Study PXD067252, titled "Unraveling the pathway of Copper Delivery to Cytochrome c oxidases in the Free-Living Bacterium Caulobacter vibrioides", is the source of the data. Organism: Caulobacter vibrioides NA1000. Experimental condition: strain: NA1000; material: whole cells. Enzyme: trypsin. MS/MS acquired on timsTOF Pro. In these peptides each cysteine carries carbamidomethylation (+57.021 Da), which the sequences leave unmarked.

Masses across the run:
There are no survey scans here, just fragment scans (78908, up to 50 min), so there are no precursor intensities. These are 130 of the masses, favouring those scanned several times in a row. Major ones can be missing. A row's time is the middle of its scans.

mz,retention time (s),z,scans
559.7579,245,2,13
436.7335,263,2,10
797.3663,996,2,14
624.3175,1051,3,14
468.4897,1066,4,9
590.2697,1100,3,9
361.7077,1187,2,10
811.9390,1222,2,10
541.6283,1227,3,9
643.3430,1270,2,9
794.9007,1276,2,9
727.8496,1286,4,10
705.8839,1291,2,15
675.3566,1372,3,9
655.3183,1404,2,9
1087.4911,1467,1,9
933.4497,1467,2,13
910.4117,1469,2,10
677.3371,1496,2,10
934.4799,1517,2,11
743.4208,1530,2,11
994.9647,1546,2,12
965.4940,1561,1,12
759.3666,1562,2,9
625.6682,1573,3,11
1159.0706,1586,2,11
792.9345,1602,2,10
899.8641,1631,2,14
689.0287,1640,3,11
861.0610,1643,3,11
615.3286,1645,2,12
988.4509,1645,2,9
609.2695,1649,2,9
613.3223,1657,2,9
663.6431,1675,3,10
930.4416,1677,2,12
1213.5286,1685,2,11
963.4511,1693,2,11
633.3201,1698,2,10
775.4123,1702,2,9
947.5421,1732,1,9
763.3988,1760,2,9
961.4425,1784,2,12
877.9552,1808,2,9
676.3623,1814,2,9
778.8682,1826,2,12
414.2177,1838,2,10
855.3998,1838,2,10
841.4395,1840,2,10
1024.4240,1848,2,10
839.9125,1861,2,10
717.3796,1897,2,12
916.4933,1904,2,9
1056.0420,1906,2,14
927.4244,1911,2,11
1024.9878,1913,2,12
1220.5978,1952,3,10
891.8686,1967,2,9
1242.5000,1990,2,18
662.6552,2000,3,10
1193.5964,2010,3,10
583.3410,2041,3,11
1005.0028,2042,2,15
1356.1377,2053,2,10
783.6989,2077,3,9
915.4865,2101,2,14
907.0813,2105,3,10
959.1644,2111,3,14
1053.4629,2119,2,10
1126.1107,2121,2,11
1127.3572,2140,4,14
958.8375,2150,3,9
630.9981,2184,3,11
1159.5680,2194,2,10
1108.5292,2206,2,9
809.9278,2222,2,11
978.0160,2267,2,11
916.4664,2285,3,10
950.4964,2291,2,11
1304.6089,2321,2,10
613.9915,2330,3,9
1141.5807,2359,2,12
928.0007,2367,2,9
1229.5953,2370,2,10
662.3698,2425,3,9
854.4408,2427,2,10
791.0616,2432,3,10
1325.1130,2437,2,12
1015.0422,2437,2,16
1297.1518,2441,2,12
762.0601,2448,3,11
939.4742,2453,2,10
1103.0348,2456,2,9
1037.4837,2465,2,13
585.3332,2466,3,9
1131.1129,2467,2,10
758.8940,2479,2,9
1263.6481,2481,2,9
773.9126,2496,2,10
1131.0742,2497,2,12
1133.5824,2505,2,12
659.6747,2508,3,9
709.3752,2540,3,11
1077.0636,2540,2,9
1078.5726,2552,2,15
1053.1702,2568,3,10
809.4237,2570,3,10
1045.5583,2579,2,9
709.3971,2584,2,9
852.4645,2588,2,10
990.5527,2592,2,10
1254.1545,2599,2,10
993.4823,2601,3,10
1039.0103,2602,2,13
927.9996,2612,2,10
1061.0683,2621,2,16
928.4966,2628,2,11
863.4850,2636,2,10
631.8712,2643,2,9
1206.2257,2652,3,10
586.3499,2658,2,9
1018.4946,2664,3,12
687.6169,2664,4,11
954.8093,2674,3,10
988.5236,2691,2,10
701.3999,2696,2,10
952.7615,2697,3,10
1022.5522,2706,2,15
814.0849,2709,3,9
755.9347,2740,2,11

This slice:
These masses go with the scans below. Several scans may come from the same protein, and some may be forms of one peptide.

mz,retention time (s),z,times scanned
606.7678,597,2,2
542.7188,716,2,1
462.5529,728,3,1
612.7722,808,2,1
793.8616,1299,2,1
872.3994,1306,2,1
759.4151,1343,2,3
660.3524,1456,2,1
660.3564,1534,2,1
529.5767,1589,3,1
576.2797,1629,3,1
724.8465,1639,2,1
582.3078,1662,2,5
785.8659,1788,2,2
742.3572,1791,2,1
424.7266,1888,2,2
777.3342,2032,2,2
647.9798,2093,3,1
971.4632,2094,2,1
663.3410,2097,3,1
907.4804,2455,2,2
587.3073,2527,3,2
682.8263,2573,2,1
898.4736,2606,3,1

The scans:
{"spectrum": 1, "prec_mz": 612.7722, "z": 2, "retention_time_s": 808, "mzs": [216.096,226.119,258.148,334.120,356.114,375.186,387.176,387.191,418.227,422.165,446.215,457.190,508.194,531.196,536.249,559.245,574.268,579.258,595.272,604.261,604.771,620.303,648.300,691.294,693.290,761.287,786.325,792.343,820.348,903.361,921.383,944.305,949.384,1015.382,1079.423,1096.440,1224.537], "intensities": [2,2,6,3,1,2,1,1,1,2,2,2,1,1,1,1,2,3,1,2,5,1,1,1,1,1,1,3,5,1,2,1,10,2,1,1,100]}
Peak annotations: 258.148 (y2-H2O), 375.186 (b3), 387.191 (y3-H2O), 446.215 (b4), 531.196 (b9-NH3 2+), 559.245 (b5-H2O), 604.261 (precursor-NH3 2+), 691.294 (b6), 792.343 (a7), 820.348 (b7), 921.383 (a8), 949.384 (b8), 1224.537 (precursor)
Candidates:
* RSMAMNEEEK: high
Source protein: ATP-dependent zinc metalloprotease FtsH (ftsH, B8H444)

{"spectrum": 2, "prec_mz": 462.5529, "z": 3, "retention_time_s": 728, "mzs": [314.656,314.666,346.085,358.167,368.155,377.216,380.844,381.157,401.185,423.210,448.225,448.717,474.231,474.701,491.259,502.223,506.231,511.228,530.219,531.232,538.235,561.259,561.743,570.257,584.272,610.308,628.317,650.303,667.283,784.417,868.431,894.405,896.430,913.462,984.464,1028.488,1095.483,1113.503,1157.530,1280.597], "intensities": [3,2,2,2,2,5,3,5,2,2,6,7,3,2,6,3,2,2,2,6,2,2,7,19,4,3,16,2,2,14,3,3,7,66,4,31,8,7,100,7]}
Peak annotations: 314.666 (y5 2+), 358.167 (b3), 377.216 (y3), 423.210 (internal ERH), 448.225 (y7-H2O 2+), 448.717 (y7-NH3 2+), 474.231 (y4-NH3), 491.259 (y4), 506.231 (y8-NH3 2+), 530.219 (internal EDER), 538.235 (internal DERH), 570.257 (y9-H2O 2+), 610.308 (y5-H2O), 628.317 (y5), 784.417 (y6), 896.430 (y7-NH3), 913.462 (y7), 1028.488 (y8), 1157.530 (y9)
Candidates:
* DIEDERHNTTR: high
Source protein: prephenate dehydratase (CCNA_03028, A0A0H3CAK0)

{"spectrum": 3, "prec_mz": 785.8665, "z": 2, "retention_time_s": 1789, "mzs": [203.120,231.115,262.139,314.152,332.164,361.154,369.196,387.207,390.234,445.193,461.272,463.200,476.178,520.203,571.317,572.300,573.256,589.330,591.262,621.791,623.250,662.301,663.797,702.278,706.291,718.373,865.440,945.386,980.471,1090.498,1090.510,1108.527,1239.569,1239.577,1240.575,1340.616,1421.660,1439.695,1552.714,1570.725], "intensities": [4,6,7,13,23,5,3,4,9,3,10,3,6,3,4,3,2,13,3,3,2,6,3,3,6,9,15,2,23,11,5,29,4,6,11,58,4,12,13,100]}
Peak annotations: 203.120 (a2), 231.115 (b2), 262.139 (y2), 314.152 (b3-H2O), 332.164 (b3), 361.154 (internal TMQ), 390.234 (y3), 445.193 (b4-H2O), 461.272 (y4), 463.200 (b4), 476.178 (internal TMQD), 520.203 (internal QDFE), 571.317 (y5-H2O), 572.300 (y5-NH3), 573.256 (b5-H2O), 589.330 (y5), 591.262 (b5), 662.301 (y11-NH3 2+), 706.291 (b6), 718.373 (y6), 865.440 (y7), 980.471 (y8), 1090.510 (y9-H2O), 1108.527 (y9), 1239.569 (y10), 1340.616 (y11), 1421.660 (y12-H2O), 1439.695 (y12), 1570.725 (precursor)
Candidates:
* MVTMQDFEQAKDK: high
Source protein: ATP-dependent zinc metalloprotease FtsH (ftsH, B8H444)

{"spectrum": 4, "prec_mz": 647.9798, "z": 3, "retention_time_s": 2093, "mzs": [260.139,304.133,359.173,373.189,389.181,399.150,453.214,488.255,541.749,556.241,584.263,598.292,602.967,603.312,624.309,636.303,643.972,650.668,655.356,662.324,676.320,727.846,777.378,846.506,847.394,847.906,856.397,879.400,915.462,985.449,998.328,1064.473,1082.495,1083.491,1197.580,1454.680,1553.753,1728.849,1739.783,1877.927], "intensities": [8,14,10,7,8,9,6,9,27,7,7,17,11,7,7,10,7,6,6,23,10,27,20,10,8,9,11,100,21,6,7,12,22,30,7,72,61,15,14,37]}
Peak annotations: 304.133 (internal GM[+15.9949]V), 359.173 (internal VMQ), 373.189 (internal MQL), 389.181 (b4), 399.150 (internal PEGD), 488.255 (b5), 541.749 (y9 2+), 598.292 (y10 2+), 662.324 (y11 2+), 727.846 (y12 2+), 777.378 (y13 2+), 856.397 (y7), 879.400 (y15 2+), 985.449 (y8), 1064.473 (y9-H2O), 1082.495 (y9), 1083.491 (y9 iso1), 1454.680 (y12), 1553.753 (y13), 1739.783 (y15-H2O)
Candidates:
* ALGM[+15.9949]VMQLPEGDRYSMK: high
Source protein: ATP-dependent zinc metalloprotease FtsH (ftsH, B8H444)

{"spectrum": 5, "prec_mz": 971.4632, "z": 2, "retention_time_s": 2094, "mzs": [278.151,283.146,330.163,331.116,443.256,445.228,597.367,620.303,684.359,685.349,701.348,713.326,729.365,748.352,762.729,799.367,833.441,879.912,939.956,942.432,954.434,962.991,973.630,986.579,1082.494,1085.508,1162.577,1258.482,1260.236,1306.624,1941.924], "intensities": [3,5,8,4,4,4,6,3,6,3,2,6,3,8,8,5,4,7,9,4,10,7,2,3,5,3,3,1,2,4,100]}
Peak annotations: 278.151 (y2), 684.359 (y5), 799.367 (y6), 1082.494 (y9), 1306.624 (y11-NH3), 1941.924 (precursor)
Candidates:
* ALGMVM[+15.9949]QLPEGDRYSMK: low
* ALGM[+15.9949]VMQLPEGDRYSMK: low
Source protein: ATP-dependent zinc metalloprotease FtsH (ftsH, B8H444)

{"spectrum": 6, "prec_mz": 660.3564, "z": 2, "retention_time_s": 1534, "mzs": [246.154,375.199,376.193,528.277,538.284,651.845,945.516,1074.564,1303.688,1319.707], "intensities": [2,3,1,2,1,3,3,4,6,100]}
Peak annotations: 246.154 (y2), 375.199 (y3), 651.845 (precursor-NH3 2+), 945.516 (b8), 1074.564 (b9), 1319.707 (precursor)
Candidates:
* RLVQYGLDEAR: low
Source protein: ATP-dependent zinc metalloprotease FtsH (ftsH, B8H444), if the peptide is right

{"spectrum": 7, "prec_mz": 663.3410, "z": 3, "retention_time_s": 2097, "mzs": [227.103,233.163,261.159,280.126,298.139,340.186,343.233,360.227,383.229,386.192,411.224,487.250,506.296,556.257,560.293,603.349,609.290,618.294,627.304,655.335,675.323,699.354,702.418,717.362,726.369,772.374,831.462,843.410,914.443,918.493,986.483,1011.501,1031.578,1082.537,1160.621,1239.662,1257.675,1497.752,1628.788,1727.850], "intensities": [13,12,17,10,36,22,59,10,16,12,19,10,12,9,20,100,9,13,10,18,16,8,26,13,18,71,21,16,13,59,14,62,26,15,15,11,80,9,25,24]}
Peak annotations: 233.163 (a2), 261.159 (b2), 360.227 (b3), 560.293 (y4), 675.323 (y5), 772.374 (y6), 843.410 (y7), 914.443 (y8), 1011.501 (y9), 1082.537 (y10), 1497.752 (y14), 1628.788 (y15), 1727.850 (y16)
Candidates:
* FLVMTADKAPAAPDFTHR: high
Source protein: prephenate dehydratase (CCNA_03028, A0A0H3CAK0)

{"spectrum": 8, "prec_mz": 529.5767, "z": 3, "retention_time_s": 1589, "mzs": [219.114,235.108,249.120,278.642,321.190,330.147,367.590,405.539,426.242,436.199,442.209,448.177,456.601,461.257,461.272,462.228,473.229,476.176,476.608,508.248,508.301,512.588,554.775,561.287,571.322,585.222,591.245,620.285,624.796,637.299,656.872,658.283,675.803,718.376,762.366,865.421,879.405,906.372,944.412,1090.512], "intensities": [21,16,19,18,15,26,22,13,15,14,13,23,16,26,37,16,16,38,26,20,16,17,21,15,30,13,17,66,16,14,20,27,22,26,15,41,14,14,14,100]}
Peak annotations: 219.114 (a2), 330.147 (b3-H2O), 461.272 (y4), 508.248 (precursor-CH4SO 3+), 554.775 (y9 2+), 571.322 (y5-H2O), 620.285 (y10 2+), 658.283 (b6-CH4SO), 718.376 (y6), 1090.512 (y9-H2O)
Candidates:
* M[+15.9949]VTMQDFEQAKDK: fairly high
Source protein: ATP-dependent zinc metalloprotease FtsH (ftsH, B8H444)

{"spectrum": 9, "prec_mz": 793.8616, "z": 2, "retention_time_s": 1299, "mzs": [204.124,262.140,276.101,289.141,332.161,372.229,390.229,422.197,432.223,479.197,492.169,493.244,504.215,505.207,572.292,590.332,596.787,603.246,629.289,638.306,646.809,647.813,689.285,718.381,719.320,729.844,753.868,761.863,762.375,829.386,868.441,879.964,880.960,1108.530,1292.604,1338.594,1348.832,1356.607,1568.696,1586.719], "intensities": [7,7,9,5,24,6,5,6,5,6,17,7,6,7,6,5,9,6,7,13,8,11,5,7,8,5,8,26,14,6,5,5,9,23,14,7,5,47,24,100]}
Against scan 3, this peptide measures about 15.99 Da heavier. The peaks in common include that scan's b3, y2, y3, y6 and y9. Shifted by that mass: that scan's b4 to 479.197, y11 to 1356.607.
Peak annotations: 262.140 (y2), 332.161 (b3), 372.229 (y3-H2O), 390.229 (y3), 479.197 (b4), 572.292 (y5-NH3), 718.381 (y6), 761.863 (precursor-CH4SO 2+), 1108.530 (y9), 1292.604 (y11-CH4SO), 1338.594 (y11-H2O), 1356.607 (y11), 1586.719 (precursor)
Candidates:
* MVTM[+15.9949]QDFEQAKDK: high
Source protein: ATP-dependent zinc metalloprotease FtsH (ftsH, B8H444)

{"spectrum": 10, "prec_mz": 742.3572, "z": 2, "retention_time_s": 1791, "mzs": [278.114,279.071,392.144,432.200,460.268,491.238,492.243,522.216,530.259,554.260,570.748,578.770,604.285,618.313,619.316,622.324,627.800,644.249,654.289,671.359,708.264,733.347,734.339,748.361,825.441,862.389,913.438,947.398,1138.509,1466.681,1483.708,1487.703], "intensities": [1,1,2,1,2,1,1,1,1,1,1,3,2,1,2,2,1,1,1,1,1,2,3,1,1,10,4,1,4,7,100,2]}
Peak annotations: 619.316 (b5), 622.324 (y5), 733.347 (precursor-H2O 2+), 862.389 (b7), 1138.509 (b9), 1483.708 (precursor)
Candidates:
* RMVTMQDFEQAK: fairly high
Source protein: ATP-dependent zinc metalloprotease FtsH (ftsH, B8H444)

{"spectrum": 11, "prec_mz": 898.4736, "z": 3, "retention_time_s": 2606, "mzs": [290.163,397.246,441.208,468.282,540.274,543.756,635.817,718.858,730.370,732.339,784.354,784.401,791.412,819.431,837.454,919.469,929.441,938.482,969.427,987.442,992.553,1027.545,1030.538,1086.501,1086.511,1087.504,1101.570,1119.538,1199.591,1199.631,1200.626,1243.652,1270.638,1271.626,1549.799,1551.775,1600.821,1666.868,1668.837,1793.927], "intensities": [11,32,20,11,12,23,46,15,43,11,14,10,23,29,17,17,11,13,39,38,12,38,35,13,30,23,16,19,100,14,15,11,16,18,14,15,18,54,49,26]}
Peak annotations: 397.246 (internal PSLV), 441.208 (internal PGAGAS), 543.756 (b10 2+), 635.817 (b12 2+), 718.858 (b14-H2O 2+), 730.370 (y9), 784.401 (b15 2+), 969.427 (b9-H2O), 987.442 (b9), 1027.545 (y12), 1086.511 (b10), 1199.591 (b11), 1243.652 (b26-NH3 2+), 1270.638 (b12), 1549.799 (b15-H2O), 1666.868 (b16)
Candidates:
* REEEEAATAVIAPSLVPLSPGAGASVTA: fairly high
Source protein: ATP-dependent zinc metalloprotease FtsH (ftsH, B8H444)

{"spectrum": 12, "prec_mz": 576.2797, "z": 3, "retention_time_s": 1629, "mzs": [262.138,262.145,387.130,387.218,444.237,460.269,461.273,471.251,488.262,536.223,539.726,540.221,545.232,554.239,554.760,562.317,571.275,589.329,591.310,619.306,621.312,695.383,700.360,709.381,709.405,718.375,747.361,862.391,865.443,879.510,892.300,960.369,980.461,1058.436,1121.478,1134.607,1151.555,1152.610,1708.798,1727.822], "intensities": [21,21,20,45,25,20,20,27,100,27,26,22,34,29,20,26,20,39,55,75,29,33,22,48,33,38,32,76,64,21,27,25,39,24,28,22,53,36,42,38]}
Compared with scan 3, this peptide measures about 156.10 Da heavier. Recurring here: that scan's y2, y4, y5, y6, y7 and y8. Moved by the same mass: scan 3's b2 to 387.218 (b3 here), b3 to 488.262 (b4 here), b4 to 619.306 (b5 here), b5 to 747.361 (b6 here), b6 to 862.391 (b7 here).
Peak annotations: 262.138 (y2), 387.218 (b3), 444.237 (y4-NH3), 460.269 (a4), 461.273 (y4), 488.262 (b4), 554.760 (y9 2+), 589.329 (y5), 591.310 (a5), 619.306 (b5), 700.360 (y6-H2O), 718.375 (y6), 747.361 (b6), 862.391 (b7), 865.443 (y7), 980.461 (y8), 1121.478 (b9-NH3)
Candidates:
* RMVTMQDFEQAKDK: high
Source protein: ATP-dependent zinc metalloprotease FtsH (ftsH, B8H444)

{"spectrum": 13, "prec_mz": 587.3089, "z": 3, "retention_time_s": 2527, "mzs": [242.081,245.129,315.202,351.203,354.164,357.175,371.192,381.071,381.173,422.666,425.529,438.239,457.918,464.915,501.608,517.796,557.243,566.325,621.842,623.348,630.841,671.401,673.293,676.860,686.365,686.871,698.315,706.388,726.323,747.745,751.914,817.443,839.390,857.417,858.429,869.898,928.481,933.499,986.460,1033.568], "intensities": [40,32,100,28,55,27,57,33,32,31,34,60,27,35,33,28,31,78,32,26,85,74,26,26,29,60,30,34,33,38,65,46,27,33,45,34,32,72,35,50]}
Peak annotations: 315.202 (y3), 354.164 (b3-H2O), 357.175 (internal QEV), 371.192 (internal ELQ), 566.325 (y10 2+), 621.842 (y11-H2O 2+), 630.841 (y11 2+), 671.401 (y6), 686.365 (y12-NH3 2+), 933.499 (y8)
Candidates:
* EELQEVVDFLKDPAK: fairly high
Source protein: ATP-dependent zinc metalloprotease FtsH (ftsH, B8H444)

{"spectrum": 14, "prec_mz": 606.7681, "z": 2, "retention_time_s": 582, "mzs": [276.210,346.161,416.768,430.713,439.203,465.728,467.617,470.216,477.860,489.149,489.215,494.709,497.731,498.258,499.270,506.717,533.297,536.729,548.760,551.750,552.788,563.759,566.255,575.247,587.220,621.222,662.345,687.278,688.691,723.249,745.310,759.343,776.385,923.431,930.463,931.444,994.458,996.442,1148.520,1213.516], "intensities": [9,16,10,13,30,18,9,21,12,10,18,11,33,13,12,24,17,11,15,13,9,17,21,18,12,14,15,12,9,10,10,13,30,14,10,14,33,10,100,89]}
Peak annotations: 489.215 (y8-NH3 2+), 497.731 (y8 2+), 533.297 (y4), 662.345 (y5), 776.385 (y6), 923.431 (y7), 930.463 (y8-CH4SO), 994.458 (y8)
Candidates:
* SMAM[+15.9949]NEEEKK: high
Source protein: ATP-dependent zinc metalloprotease FtsH (ftsH, B8H444)

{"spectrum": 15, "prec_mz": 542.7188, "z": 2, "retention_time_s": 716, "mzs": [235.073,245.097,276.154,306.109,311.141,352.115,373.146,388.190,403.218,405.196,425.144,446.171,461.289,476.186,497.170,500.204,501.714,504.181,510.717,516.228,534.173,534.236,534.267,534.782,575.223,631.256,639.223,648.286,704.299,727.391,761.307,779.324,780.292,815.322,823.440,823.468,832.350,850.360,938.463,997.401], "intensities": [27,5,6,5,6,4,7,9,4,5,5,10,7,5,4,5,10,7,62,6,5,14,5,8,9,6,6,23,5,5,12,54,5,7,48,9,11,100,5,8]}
Relative to scan 14, the neutral mass is about 128.10 Da lighter. Moved by the same mass: scan 14's y4 to 405.196 (y3 here), y5 to 534.236 (y4 here), y6 to 648.286 (y5 here).
Peak annotations: 235.073 (b2), 276.154 (y2), 306.109 (b3), 405.196 (y3), 446.171 (internal AMNE), 510.717 (precursor-CH4SO 2+), 516.228 (y4-H2O), 534.173 (b5-NH3), 534.236 (y4), 631.256 (y5-NH3), 648.286 (y5), 761.307 (y6-H2O), 779.324 (y6), 832.350 (y7-H2O), 850.360 (y7), 997.401 (y8)
Candidates:
* SM[+15.9949]AMNEEEK: high
Source protein: ATP-dependent zinc metalloprotease FtsH (ftsH, B8H444)

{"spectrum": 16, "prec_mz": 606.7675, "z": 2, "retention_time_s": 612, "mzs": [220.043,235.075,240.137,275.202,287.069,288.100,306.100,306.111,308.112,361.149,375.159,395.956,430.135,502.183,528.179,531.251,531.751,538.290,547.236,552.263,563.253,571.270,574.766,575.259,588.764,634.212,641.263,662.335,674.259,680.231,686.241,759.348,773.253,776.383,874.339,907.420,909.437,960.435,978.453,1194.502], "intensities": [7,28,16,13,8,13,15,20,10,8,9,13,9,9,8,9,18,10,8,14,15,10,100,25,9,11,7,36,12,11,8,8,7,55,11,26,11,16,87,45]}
Relative to scan 15, the neutral mass is about 128.10 Da heavier. Recurring here: scan 15's b2 and b3. Shifted by that mass: that scan's y4 to 662.335 (y5 here), y5 to 776.383 (y6 here), y6 to 907.420 (y7 here), y7 to 978.453 (y8 here).
Peak annotations: 235.075 (b2), 288.100 (b3-H2O), 306.111 (b3), 531.251 (y9-CH4SO 2+), 563.253 (y9 2+), 574.766 (precursor-CH4SO 2+), 662.335 (y5), 680.231 (b6), 759.348 (y6-NH3), 776.383 (y6), 907.420 (y7), 960.435 (y8-H2O), 978.453 (y8)
Candidates:
* SM[+15.9949]AMNEEEKK: high
Source protein: ATP-dependent zinc metalloprotease FtsH (ftsH, B8H444)

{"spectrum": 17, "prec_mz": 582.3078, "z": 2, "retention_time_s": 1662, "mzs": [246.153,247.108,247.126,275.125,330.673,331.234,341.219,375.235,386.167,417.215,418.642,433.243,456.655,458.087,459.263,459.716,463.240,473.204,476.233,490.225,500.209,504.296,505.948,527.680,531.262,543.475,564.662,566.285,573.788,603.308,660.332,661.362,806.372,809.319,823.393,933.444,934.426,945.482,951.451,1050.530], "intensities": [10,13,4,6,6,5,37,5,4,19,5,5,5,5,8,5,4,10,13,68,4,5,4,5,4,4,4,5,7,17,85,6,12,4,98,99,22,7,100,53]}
Peak annotations: 246.153 (y2), 330.673 (y6 2+), 341.219 (b3), 473.204 (y4-NH3), 476.233 (y8 2+), 490.225 (y4), 573.788 (precursor-NH3 2+), 603.308 (y5), 660.332 (y6), 806.372 (y7-NH3), 823.393 (y7), 933.444 (y8-H2O), 934.426 (y8-NH3), 951.451 (y8), 1050.530 (y9)
Candidates:
* LVQYGLDEAR: high
Source protein: ATP-dependent zinc metalloprotease FtsH (ftsH, B8H444)

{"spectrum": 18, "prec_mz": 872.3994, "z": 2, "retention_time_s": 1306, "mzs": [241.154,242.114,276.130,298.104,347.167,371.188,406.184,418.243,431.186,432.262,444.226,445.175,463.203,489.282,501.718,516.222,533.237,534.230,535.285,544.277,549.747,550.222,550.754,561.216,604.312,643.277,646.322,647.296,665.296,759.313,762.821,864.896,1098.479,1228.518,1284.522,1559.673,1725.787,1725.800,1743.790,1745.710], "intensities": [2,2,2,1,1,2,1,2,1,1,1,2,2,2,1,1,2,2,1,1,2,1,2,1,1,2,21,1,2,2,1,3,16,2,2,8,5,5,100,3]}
Peak annotations: 406.184 (y3), 549.747 (y10 2+), 646.322 (b6), 759.313 (y6), 1098.479 (y10), 1284.522 (y12), 1559.673 (y14), 1743.790 (precursor)
Candidates:
* IAFQGEPGANSHEACR: fairly high
Source protein: prephenate dehydratase (CCNA_03028, A0A0H3CAK0)

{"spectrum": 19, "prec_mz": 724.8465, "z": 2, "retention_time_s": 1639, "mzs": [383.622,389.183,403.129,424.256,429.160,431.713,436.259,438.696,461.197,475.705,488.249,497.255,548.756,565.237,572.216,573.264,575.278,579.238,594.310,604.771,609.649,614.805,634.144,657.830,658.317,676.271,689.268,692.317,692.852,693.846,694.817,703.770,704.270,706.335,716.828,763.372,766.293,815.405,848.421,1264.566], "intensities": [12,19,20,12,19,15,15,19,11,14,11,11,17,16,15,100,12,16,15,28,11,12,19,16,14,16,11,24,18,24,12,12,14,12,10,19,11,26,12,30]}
Peak annotations: 389.183 (b4), 424.256 (b5-CH4SO), 488.249 (b5), 573.264 (y5), 692.852 (precursor-CH4SO 2+), 1264.566 (y11)
Candidates:
* ALGM[+15.9949]VM[+15.9949]QLPEGDR: fairly high
Source protein: ATP-dependent zinc metalloprotease FtsH (ftsH, B8H444)

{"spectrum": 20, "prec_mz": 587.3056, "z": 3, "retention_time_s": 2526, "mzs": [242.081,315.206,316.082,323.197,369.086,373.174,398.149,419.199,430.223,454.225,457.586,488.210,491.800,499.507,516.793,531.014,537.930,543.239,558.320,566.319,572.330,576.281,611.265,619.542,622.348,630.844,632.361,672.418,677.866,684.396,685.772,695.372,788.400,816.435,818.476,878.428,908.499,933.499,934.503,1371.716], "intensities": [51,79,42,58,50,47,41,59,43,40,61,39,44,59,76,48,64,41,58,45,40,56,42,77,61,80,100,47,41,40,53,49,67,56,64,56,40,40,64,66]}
The same precursor as scan 13 and at about the same time. The peaks in common include scan 13's y3, y8, y10 2+ and y11 2+.
Peak annotations: 315.206 (y3), 430.223 (y4), 516.793 (y9 2+), 558.320 (y5), 566.319 (y10 2+), 611.265 (b5-H2O), 630.844 (y11 2+), 818.476 (y7), 933.499 (y8), 1371.716 (y12-NH3)
Candidates:
* EELQEVVDFLKDPAK: high
Source protein: ATP-dependent zinc metalloprotease FtsH (ftsH, B8H444)

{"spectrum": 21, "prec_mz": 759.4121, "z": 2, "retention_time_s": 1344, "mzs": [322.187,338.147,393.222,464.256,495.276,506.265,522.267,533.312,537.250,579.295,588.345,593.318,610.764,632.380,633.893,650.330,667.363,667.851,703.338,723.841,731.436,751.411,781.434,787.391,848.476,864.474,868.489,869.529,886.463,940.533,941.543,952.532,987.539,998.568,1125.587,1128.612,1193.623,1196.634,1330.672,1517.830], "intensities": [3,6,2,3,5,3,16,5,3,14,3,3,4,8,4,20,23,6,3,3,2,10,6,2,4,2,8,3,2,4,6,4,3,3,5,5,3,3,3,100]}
Peak annotations: none made
Candidates: unassigned

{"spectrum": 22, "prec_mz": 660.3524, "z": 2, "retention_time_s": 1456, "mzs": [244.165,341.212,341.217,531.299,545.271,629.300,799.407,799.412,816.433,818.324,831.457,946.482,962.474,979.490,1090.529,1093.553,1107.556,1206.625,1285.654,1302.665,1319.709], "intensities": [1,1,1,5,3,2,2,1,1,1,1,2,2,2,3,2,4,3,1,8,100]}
Compared with scan 17, the neutral mass is about 156.09 Da heavier. Shared peaks include scan 17's b3. Shifted by that mass: that scan's y6 to 816.433 (y7 here), y7 to 979.490 (y8 here), y8 to 1107.556 (y9 here), y9 to 1206.625 (y10 here).
Peak annotations: 341.217 (b3), 531.299 (y4), 545.271 (y9-H2O 2+), 629.300 (y5-NH3), 799.407 (y7-NH3), 816.433 (y7), 962.474 (y8-NH3), 979.490 (y8), 1090.529 (y9-NH3), 1107.556 (y9), 1206.625 (y10), 1319.709 (precursor)
Candidates:
* LVQYGLDEARR: fairly high
Source protein: ATP-dependent zinc metalloprotease FtsH (ftsH, B8H444)

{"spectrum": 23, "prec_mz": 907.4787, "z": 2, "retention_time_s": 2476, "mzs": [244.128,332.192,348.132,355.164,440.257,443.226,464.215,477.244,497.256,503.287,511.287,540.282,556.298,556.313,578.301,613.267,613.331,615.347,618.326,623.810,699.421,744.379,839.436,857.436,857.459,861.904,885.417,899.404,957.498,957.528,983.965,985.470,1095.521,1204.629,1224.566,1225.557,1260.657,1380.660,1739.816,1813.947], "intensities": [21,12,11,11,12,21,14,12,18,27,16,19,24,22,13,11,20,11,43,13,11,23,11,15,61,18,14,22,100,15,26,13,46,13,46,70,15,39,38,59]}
Peak annotations: 244.128 (b3), 443.226 (b5), 503.287 (y5), 556.313 (b6), 613.331 (b7), 618.326 (y6), 744.379 (b8), 839.436 (b9-H2O), 857.459 (b9), 957.498 (y9), 1380.660 (b14-H2O), 1813.947 (precursor)
Candidates:
* SGVAQLGMIPIEN[+0.9840]SIAGR: fairly high
Source protein: prephenate dehydratase (CCNA_03028, A0A0H3CAK0)

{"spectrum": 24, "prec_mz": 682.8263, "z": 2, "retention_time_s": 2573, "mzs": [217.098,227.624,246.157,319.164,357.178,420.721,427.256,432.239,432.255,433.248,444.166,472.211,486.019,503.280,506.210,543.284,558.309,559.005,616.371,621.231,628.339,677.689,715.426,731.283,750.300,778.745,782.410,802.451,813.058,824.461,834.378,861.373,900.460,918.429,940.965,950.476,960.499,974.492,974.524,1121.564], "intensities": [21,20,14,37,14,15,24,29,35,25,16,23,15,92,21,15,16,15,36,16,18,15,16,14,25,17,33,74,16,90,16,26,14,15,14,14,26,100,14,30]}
Peak annotations: 319.164 (y3), 357.178 (internal ALDG), 432.239 (y4), 503.280 (y5), 616.371 (y6), 731.283 (b7-H2O), 802.451 (y7), 900.460 (y8-NH3), 974.492 (y9), 1121.564 (y10)
Candidates:
* GADFGDWLALDGK: high
Source protein: alpha-L-rhamnosidase (CCNA_01029, A0A0H3C8G4)

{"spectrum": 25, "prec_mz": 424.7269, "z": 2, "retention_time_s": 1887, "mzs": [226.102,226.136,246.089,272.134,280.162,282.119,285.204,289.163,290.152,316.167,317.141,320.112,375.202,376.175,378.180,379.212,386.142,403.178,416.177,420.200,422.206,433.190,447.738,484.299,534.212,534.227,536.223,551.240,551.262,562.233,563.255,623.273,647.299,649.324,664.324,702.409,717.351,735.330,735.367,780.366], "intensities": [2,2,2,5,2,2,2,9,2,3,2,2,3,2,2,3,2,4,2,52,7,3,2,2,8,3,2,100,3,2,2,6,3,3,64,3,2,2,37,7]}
Peak annotations: 246.089 (internal MGG), 272.134 (y3-NH3), 289.163 (y3), 316.167 (internal AIM), 403.178 (y4-NH3), 420.200 (y4), 433.190 (internal IMMG), 534.212 (y5-NH3), 551.240 (y5), 647.299 (y6-NH3), 664.324 (y6), 735.367 (y7)
Candidates:
* LAIMMGGR: high
Source protein: ATP-dependent zinc metalloprotease FtsH (ftsH, B8H444)

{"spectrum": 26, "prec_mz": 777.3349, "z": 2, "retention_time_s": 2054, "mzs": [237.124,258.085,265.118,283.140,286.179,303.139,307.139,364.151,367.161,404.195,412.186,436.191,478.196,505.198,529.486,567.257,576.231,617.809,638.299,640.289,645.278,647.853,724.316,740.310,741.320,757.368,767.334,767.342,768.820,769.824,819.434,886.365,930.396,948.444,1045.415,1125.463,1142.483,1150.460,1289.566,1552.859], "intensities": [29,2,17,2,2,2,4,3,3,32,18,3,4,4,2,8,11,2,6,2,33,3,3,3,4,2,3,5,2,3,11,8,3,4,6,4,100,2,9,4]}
Peak annotations: 237.124 (a2), 265.118 (b2), 307.139 (y2), 364.151 (internal YEA), 404.195 (y3), 412.186 (b3), 567.257 (y4), 576.231 (internal PDYEA), 638.299 (y5), 645.278 (y10 2+), 767.342 (y6), 768.820 (precursor-NH3 2+), 930.396 (y7), 1045.415 (y8), 1125.463 (y9-NH3), 1142.483 (y9), 1150.460 (b9), 1289.566 (y10)
Candidates:
* TYFPDYEAYPCK: high
Source protein: prephenate dehydratase (CCNA_03028, A0A0H3CAK0)

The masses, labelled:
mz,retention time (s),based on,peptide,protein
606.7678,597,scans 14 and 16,SM[+15.9949]AMNEEEKK,ftsH
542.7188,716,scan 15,SM[+15.9949]AMNEEEK,ftsH
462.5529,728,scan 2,DIEDERHNTTR,prephenate dehydratase (A0A0H3CAK0)
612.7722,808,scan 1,RSMAMNEEEK,ftsH
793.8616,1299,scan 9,MVTM[+15.9949]QDFEQAKDK,ftsH
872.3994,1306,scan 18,IAFQGEPGANSHEACR,prephenate dehydratase (A0A0H3CAK0)
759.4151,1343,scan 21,not assigned,-
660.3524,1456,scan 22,LVQYGLDEARR,ftsH
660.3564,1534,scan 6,RLVQYGLDEAR (uncertain),"ftsH, if the peptide is right"
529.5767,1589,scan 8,M[+15.9949]VTMQDFEQAKDK,ftsH
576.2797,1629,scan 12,RMVTMQDFEQAKDK,ftsH
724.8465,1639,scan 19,ALGM[+15.9949]VM[+15.9949]QLPEGDR,ftsH
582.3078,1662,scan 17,LVQYGLDEAR,ftsH
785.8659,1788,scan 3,MVTMQDFEQAKDK,ftsH
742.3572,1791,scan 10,RMVTMQDFEQAK,ftsH
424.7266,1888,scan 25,LAIMMGGR,ftsH
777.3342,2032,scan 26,TYFPDYEAYPCK,prephenate dehydratase (A0A0H3CAK0)
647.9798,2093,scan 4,ALGM[+15.9949]VMQLPEGDRYSMK,ftsH
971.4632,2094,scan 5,ALGMVM[+15.9949]QLPEGDRYSMK (site uncertain),ftsH
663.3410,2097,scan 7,FLVMTADKAPAAPDFTHR,prephenate dehydratase (A0A0H3CAK0)
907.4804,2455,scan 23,SGVAQLGMIPIEN[+0.9840]SIAGR,prephenate dehydratase (A0A0H3CAK0)
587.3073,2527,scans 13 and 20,EELQEVVDFLKDPAK,ftsH
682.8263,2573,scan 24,GADFGDWLALDGK,alpha-L-rhamnosidase (A0A0H3C8G4)
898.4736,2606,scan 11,REEEEAATAVIAPSLVPLSPGAGASVTA,ftsH

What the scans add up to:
- Scans 1, 3, 4, 5, 8, 9, 10, 11, 12, 13, 14, 15, 16, 17, 19, 20, 22 and 25: 13 peptides of ATP-dependent zinc metalloprotease FtsH (ftsH, B8H444). These scans cover residues 161-175, 377-390, 398-408, 441-457, 465-472, 551-561 and 599-626 of its 626 residues. Scan 6 may belong here too.
- Scans 2, 7, 18, 23 and 26: 5 peptides of prephenate dehydratase (CCNA_03028, A0A0H3CAK0). These scans cover residues 7-34, 45-62 and 165-193 of its 283 residues.